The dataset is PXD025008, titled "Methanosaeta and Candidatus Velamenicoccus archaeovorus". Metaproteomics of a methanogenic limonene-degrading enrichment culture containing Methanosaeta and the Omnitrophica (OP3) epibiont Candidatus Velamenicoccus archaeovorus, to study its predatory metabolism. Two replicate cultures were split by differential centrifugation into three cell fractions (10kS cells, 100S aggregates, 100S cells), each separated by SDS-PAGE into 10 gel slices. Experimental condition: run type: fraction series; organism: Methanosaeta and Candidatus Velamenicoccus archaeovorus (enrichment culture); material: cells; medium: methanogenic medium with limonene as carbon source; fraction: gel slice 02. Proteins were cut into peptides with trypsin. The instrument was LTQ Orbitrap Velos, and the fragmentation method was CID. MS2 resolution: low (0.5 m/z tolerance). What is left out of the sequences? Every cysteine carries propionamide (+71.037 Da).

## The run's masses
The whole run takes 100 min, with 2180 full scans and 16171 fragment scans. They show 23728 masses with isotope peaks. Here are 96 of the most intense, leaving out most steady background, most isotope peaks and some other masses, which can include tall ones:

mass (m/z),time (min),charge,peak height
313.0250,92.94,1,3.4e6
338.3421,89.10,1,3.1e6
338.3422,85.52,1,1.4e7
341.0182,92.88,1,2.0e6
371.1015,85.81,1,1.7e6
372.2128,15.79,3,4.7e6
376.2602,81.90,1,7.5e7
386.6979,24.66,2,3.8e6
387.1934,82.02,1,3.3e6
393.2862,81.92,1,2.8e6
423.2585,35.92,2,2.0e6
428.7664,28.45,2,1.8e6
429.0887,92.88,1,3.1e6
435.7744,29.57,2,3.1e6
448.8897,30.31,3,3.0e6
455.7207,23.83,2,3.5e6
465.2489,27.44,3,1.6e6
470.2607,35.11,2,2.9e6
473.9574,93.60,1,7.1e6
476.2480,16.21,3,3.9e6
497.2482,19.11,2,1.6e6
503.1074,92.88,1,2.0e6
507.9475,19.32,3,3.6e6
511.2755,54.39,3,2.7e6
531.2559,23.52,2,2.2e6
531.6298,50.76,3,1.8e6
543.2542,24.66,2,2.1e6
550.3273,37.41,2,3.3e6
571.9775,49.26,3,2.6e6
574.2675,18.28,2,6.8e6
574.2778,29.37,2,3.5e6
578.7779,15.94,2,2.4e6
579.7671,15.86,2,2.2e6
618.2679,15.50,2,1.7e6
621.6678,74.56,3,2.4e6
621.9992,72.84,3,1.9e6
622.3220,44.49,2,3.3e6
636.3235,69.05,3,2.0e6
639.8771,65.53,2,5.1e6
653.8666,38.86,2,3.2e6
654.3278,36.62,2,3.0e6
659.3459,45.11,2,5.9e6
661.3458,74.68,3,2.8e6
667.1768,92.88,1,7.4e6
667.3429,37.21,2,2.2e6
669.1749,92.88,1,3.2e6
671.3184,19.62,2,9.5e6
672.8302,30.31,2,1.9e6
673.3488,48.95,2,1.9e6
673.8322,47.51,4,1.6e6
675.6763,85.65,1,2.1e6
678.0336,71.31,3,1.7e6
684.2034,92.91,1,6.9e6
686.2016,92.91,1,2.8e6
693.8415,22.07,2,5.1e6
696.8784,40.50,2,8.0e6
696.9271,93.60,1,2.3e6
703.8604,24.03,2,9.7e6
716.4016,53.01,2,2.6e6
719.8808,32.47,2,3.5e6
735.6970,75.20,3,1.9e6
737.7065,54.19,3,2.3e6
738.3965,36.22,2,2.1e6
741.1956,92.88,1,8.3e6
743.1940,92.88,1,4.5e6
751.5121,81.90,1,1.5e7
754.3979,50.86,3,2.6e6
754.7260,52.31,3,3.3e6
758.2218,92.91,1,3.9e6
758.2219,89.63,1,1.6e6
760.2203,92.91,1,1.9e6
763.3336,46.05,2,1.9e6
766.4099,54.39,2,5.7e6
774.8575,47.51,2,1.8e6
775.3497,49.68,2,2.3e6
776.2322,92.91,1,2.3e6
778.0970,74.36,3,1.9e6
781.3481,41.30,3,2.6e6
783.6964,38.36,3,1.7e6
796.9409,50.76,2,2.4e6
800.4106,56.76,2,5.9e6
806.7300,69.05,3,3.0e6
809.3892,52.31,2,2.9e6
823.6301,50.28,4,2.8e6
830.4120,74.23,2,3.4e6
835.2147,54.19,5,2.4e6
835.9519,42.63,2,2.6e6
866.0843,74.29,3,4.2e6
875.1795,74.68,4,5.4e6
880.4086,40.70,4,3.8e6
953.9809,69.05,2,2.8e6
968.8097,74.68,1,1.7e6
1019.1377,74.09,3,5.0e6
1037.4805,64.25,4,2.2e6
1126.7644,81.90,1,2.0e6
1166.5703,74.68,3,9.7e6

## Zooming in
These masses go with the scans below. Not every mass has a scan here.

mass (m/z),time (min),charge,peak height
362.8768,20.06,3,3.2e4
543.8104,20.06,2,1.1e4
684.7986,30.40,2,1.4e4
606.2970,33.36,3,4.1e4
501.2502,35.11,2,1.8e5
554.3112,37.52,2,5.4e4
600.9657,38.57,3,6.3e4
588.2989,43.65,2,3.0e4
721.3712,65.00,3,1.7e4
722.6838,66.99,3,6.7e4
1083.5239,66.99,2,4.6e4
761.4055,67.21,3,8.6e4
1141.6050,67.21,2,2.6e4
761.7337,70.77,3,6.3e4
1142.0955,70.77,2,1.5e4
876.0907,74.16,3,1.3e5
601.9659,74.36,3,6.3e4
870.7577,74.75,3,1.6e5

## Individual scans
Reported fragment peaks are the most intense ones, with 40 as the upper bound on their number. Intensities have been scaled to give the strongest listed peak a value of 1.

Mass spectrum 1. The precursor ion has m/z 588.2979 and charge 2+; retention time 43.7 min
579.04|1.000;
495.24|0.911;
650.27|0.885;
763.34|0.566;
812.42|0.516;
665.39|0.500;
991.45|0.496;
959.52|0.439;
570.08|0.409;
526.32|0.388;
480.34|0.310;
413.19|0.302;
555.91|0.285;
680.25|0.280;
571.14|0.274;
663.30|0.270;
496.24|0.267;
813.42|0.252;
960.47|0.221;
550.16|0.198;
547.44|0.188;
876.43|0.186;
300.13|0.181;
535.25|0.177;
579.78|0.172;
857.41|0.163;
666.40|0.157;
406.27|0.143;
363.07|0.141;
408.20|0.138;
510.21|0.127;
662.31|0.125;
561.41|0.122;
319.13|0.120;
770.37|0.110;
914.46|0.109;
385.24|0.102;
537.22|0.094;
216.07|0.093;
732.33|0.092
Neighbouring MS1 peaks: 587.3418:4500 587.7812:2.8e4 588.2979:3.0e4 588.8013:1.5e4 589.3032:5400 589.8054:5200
Top hit: AIDLLDESGSR
Assignment confidence: confident
Could also be: none
Ions assigned:
300.13 → b3
319.13 → y3
385.24 → a4
406.27 → y4
413.19 → b4
526.32 → b5
535.25 → y5
579.04 → parent-H2O++
650.27 → y6
763.34 → y7
770.37 → b7
857.41 → b8
876.43 → y8
914.46 → b9
991.45 → y9

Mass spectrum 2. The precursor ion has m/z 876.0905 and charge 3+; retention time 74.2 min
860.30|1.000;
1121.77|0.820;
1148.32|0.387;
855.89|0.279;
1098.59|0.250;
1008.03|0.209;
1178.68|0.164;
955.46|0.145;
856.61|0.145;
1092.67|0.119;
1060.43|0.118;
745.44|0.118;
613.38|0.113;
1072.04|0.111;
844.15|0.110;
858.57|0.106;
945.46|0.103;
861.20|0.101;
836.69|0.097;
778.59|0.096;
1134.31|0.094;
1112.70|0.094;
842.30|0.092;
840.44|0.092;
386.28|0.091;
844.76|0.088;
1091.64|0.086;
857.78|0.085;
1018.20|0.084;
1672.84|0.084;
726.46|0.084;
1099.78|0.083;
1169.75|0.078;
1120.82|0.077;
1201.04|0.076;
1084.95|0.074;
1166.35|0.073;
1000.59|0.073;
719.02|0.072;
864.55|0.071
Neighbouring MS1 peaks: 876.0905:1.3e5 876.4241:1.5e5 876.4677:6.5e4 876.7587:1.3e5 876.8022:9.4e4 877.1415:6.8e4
Top hit: DILM[Oxidation]SSATDIDEEVFAQGSGIVNAK
Assignment confidence: possible
Could also be: none
Ions assigned:
719.02 → b13++
745.44 → y8
842.30 → b15++
1060.43 → y21-H2O++
1091.64 → y11
1098.59 → b21++
1134.31 → y22-H2O++
1148.32 → b22++
1178.68 → b11

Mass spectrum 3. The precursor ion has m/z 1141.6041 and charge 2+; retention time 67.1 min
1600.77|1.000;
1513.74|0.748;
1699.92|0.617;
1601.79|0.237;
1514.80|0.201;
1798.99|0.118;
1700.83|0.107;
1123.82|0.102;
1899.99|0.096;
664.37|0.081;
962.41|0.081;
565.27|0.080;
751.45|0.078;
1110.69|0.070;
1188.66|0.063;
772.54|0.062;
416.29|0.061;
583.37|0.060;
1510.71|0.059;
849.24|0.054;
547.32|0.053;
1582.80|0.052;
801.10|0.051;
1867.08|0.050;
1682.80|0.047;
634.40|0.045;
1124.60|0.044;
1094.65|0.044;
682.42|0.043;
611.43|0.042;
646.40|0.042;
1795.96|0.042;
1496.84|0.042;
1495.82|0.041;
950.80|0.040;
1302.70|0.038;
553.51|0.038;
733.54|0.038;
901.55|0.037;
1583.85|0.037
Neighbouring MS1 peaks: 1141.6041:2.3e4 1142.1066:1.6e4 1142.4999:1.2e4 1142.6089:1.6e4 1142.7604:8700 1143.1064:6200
Top hit: APTITVVSPNNGTEEWVAGLVK
Assignment confidence: confident
Could also be: none
Ions assigned:
416.29 → y4
565.27 → b6-H2O
583.37 → b6
664.37 → b7-H2O
682.42 → b7
751.45 → b8-H2O
772.54 → y7
801.10 → y15++
901.55 → y8
950.80 → y18++
962.41 → b10-H2O
1094.65 → b11
1188.66 → y11
1302.70 → y12
1495.82 → y14-H2O
1496.84 → y14-NH3
1510.71 → b15
1513.74 → y14
1514.80 → y14 13C
1582.80 → y15-H2O
1600.77 → y15
1601.79 → y15 13C
1682.80 → y16-NH3
1699.92 → y16
1700.83 → y16 13C
1795.96 → b17
1798.99 → y17
1867.08 → b18
1899.99 → y18

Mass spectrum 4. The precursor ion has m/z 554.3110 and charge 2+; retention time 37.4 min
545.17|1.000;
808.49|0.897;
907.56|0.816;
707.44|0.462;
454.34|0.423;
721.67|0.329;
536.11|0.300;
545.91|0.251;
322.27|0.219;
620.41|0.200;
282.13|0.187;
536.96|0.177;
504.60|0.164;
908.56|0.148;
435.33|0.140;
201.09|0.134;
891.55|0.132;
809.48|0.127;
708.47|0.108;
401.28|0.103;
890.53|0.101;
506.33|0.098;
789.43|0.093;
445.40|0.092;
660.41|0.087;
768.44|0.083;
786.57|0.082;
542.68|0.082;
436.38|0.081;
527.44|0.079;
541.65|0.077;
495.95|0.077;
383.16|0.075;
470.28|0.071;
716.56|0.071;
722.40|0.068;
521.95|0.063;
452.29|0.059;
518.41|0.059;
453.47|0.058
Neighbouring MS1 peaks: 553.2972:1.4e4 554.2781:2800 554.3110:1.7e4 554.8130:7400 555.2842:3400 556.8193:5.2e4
Top hit: VTVTSNAIFR
Assignment confidence: confident
Could also be: none
Ions assigned:
201.09 → b2
282.13 → b3-H2O
322.27 → y2
383.16 → b4-H2O
401.28 → b4
435.33 → y3
445.40 → y8-H2O++
454.34 → y8++
470.28 → b5-H2O
495.95 → y9-H2O++
506.33 → y4
545.17 → parent-H2O++
620.41 → y5
707.44 → y6
708.47 → y6 13C
768.44 → b8-H2O
786.57 → b8
808.49 → y7
809.48 → y7 13C
890.53 → y8-NH3
907.56 → y8
908.56 → y8 13C

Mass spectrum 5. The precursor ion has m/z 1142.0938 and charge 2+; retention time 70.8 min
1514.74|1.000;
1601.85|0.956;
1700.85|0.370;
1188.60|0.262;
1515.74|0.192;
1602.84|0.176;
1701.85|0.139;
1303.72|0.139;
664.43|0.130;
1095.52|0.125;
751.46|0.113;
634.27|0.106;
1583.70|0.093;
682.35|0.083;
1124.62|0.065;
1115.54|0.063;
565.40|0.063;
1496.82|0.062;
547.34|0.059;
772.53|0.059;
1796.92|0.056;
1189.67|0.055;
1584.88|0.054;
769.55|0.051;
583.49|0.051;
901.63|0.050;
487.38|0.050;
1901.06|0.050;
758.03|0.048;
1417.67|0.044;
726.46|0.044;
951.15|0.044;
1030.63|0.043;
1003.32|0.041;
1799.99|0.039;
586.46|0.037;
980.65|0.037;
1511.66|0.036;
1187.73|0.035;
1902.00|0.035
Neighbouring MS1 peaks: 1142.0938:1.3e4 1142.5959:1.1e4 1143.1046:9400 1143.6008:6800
Compared with scan 3, this peptide measures about 0.98 Da heavier. The peaks in common include scan 3's b6, b7, y7, y8, y11 and y18++.
Top hit: APTITVVSPNN[Deamidated]GTEEWVAGLVK
Assignment confidence: confident
Could also be: none
Ions assigned:
487.38 → y5
565.40 → b6-H2O
583.49 → b6
586.46 → y6
664.43 → b7-H2O
682.35 → b7
751.46 → b8-H2O
758.03 → y14++
769.55 → b8
772.53 → y7
901.63 → y8
951.15 → y18++
980.65 → b10
1030.63 → y9
1095.52 → b11
1124.62 → a12
1188.60 → y11
1189.67 → y11 13C
1303.72 → y12
1417.67 → y13
1496.82 → y14-H2O
1511.66 → b15
1514.74 → y14
1515.74 → y14 13C
1583.70 → y15-H2O
1601.85 → y15
1602.84 → y15 13C
1700.85 → y16
1701.85 → y16 13C
1796.92 → b17
1799.99 → y17
1901.06 → y18
1902.00 → y18 13C

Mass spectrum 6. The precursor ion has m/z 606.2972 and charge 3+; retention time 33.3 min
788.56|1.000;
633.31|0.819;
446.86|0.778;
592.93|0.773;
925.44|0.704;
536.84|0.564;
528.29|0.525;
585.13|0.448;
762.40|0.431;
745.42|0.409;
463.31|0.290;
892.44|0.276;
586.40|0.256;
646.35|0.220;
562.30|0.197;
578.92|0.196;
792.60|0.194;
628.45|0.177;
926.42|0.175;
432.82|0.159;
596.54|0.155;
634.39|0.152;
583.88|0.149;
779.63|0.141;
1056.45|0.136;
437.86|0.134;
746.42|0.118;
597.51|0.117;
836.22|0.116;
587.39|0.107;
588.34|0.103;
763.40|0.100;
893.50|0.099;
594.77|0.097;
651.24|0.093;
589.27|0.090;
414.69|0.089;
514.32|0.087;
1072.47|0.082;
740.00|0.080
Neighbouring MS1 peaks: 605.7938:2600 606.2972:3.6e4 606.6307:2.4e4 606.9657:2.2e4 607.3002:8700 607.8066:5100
Top hit: KLPSGYVM[Oxidation]YEANDVSK
Assignment confidence: confident
Could also be: none
Ions assigned:
437.86 → b8-H2O++
446.86 → b8++
463.31 → y8++
528.29 → b9++
536.84 → y9++
562.30 → y5
583.88 → b10-H2O++
586.40 → y10++
592.93 → b10++
628.45 → b11++
633.31 → y6
634.39 → y6 13C
646.35 → b6
740.00 → y13++
745.42 → b7
746.42 → b7 13C
762.40 → y7
763.40 → y7 13C
788.56 → y14++
792.60 → b14++
892.44 → b8
893.50 → b8 13C
925.44 → y8
926.42 → y8 13C
1072.47 → y9

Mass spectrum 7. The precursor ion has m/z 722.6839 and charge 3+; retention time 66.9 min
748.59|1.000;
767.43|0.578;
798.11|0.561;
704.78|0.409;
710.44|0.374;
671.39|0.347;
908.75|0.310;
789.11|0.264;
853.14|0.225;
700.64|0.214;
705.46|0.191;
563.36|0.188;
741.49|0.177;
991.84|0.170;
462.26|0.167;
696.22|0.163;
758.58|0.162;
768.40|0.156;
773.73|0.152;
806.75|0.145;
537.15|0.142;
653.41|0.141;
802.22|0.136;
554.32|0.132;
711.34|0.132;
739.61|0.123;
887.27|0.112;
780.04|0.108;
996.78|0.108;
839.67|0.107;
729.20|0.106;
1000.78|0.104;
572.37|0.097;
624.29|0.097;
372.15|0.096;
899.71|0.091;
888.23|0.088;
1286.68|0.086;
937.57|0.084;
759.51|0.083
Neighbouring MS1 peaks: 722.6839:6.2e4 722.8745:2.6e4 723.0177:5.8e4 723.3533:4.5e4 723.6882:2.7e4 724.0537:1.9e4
Top hit: ELESIVSPAGDMGLGFTSEAR
Assignment confidence: confident
Could also be: none
Ions assigned:
372.15 → b3
462.26 → y4
554.32 → b5-H2O
563.36 → y5
572.37 → b5
653.41 → b6-H2O
671.39 → b6
700.64 → b14++
704.78 → y14++
710.44 → y6
711.34 → y6 13C
729.20 → b15++
739.61 → y15-H2O++
748.59 → y15++
758.58 → b7
759.51 → b7 13C
767.43 → y7
768.40 → y7 13C
789.11 → y16-H2O++
798.11 → y16++
853.14 → b17++
937.57 → y9
996.78 → b20++
1286.68 → b13

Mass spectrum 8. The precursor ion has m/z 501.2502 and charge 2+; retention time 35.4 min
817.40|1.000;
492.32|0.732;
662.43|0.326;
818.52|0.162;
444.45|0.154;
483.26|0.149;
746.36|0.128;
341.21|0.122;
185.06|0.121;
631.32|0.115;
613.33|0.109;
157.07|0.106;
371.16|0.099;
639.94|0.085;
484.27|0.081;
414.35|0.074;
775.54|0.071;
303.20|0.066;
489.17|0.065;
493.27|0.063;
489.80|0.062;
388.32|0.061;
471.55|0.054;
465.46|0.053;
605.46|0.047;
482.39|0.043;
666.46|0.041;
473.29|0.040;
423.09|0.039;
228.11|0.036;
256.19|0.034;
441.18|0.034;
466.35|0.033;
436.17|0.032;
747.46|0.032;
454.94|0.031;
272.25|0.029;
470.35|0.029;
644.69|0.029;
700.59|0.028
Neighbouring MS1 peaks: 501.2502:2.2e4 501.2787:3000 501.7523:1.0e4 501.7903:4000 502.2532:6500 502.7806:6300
Top hit: AIADSFYSK
Assignment confidence: confident
Could also be: none
Ions assigned:
157.07 → a2
185.06 → b2
228.11 → a3
256.19 → b3
371.16 → b4
492.32 → parent-H2O++
613.33 → y5-H2O
631.32 → y5
746.36 → y6
747.46 → y6 13C
817.40 → y7
818.52 → y7 13C

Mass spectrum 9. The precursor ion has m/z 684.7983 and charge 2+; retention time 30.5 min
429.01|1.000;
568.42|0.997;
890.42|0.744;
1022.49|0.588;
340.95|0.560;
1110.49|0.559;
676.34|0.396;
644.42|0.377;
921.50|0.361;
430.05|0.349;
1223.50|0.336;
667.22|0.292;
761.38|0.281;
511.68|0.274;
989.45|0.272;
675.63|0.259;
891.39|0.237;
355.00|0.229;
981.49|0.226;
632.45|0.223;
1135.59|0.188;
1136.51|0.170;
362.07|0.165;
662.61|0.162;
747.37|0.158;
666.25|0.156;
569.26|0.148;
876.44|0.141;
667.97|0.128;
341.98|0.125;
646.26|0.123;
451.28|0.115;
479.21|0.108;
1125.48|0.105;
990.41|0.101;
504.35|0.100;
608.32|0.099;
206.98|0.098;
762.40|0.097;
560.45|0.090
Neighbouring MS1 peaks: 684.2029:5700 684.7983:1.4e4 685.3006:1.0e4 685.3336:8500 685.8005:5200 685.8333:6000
Top hit: MTFVEDCNNPK
Assignment confidence: confident
Could also be: none
Ions assigned:
362.07 → b3-H2O
451.28 → a4
479.21 → b4
608.32 → b5
646.26 → y5
675.63 → parent-H2O++
761.38 → y6
762.40 → y6 13C
890.42 → y7
891.39 → y7 13C
989.45 → y8
990.41 → y8 13C
1125.48 → b9

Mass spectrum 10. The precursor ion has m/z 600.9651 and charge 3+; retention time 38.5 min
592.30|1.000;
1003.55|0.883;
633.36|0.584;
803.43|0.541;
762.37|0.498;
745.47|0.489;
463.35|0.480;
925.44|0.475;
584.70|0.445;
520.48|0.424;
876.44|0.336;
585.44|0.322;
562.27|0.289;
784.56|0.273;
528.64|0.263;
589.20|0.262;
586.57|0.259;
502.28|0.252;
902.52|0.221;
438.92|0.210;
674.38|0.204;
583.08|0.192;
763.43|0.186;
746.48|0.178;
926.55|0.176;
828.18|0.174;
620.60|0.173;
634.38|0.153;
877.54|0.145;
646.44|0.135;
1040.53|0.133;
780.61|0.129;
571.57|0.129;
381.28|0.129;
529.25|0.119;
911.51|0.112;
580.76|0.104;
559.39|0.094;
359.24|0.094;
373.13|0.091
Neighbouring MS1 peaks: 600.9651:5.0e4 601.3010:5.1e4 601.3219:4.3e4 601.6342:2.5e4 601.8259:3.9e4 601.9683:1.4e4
Compared with scan 6, this peptide measures about 16.00 Da lighter. The peaks in common include that scan's b6, b7, y5, y6, y7, y8 and y8++. Moved by the same mass, divided by the ion's charge: that scan's b8 to 876.44, b8++ to 438.92, b9++ to 520.48, b10++ to 584.70, b11++ to 620.60.
Top hit: KLPSGYVMYEANDVSK
Assignment confidence: confident
Could also be: none
Ions assigned:
438.92 → b8++
463.35 → y8++
520.48 → b9++
528.64 → y9++
562.27 → y5
584.70 → b10++
620.60 → b11++
633.36 → y6
634.38 → y6 13C
646.44 → b6
745.47 → b7
746.48 → b7 13C
762.37 → y7
763.43 → y7 13C
780.61 → y14++
784.56 → b14++
828.18 → b15++ or y15-H2O++
876.44 → b8
877.54 → b8 13C
925.44 → y8
926.55 → y8 13C

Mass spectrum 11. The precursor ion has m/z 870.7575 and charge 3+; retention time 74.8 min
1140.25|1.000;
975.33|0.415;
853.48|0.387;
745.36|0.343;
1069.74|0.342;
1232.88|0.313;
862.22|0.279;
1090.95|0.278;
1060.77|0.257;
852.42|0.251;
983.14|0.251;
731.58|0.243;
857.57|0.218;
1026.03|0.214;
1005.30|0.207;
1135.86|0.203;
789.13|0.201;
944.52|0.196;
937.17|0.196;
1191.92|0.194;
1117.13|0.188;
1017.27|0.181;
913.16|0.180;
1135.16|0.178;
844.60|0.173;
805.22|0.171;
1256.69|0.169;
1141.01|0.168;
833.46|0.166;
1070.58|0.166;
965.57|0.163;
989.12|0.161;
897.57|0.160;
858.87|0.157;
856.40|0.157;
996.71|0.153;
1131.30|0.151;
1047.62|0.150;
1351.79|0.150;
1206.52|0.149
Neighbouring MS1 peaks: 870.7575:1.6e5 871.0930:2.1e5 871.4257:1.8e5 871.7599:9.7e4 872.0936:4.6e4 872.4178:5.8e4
Top hit: DILMSSATDIDEEVFAQGSGIVNAK
Assignment confidence: probable
Could also be: none
Ions assigned:
745.36 → y8
856.40 → y9-NH3
944.52 → y10
1026.03 → y20++
1047.62 → b10
1069.74 → y21++
1135.16 → y22++
1140.25 → b22++
1191.92 → y23++
1232.88 → b24++

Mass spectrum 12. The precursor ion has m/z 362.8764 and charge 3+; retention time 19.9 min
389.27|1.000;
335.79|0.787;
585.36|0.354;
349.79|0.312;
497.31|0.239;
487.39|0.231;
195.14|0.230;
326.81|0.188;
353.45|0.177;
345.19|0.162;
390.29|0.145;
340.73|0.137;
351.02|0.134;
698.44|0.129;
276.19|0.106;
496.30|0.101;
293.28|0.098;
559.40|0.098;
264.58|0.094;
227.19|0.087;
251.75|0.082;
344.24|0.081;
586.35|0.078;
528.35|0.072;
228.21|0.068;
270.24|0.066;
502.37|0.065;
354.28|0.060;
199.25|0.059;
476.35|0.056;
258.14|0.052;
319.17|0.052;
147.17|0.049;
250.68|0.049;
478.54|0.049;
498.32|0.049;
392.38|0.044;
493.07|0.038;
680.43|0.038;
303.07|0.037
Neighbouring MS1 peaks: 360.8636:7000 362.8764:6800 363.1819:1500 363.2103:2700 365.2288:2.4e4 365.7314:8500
Top hit: IREEGIIEK
Assignment confidence: confident
Could also be: none
Ions assigned:
147.17 → y1
195.14 → y3++
251.75 → y4++
258.14 → y2-H2O
264.58 → b4++
270.24 → b2
276.19 → y2
293.28 → b5++
335.79 → y6-H2O++
340.73 → b6-H2O++
345.19 → y6++
349.79 → b6++
389.27 → y3
390.29 → y3 13C
487.39 → y8++
502.37 → y4
528.35 → b4
559.40 → y5
585.36 → b5
586.35 → b5 13C
680.43 → b6-H2O
698.44 → b6

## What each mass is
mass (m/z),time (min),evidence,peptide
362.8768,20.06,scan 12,IREEGIIEK
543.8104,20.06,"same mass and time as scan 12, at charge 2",IREEGIIEK
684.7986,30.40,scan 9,MTFVEDCNNPK
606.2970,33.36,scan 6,KLPSGYVM[Oxidation]YEANDVSK
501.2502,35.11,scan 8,AIADSFYSK
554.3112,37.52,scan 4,VTVTSNAIFR
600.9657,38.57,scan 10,KLPSGYVMYEANDVSK
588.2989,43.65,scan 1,AIDLLDESGSR
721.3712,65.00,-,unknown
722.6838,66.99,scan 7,ELESIVSPAGDMGLGFTSEAR
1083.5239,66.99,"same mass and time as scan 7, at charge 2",ELESIVSPAGDMGLGFTSEAR
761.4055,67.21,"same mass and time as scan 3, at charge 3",APTITVVSPNNGTEEWVAGLVK
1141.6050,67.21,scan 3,APTITVVSPNNGTEEWVAGLVK
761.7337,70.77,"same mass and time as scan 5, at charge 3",APTITVVSPNN[Deamidated]GTEEWVAGLVK
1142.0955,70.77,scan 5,APTITVVSPNN[Deamidated]GTEEWVAGLVK
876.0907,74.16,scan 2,DILM[Oxidation]SSATDIDEEVFAQGSGIVNAK (uncertain)
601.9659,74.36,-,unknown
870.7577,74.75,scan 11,DILMSSATDIDEEVFAQGSGIVNAK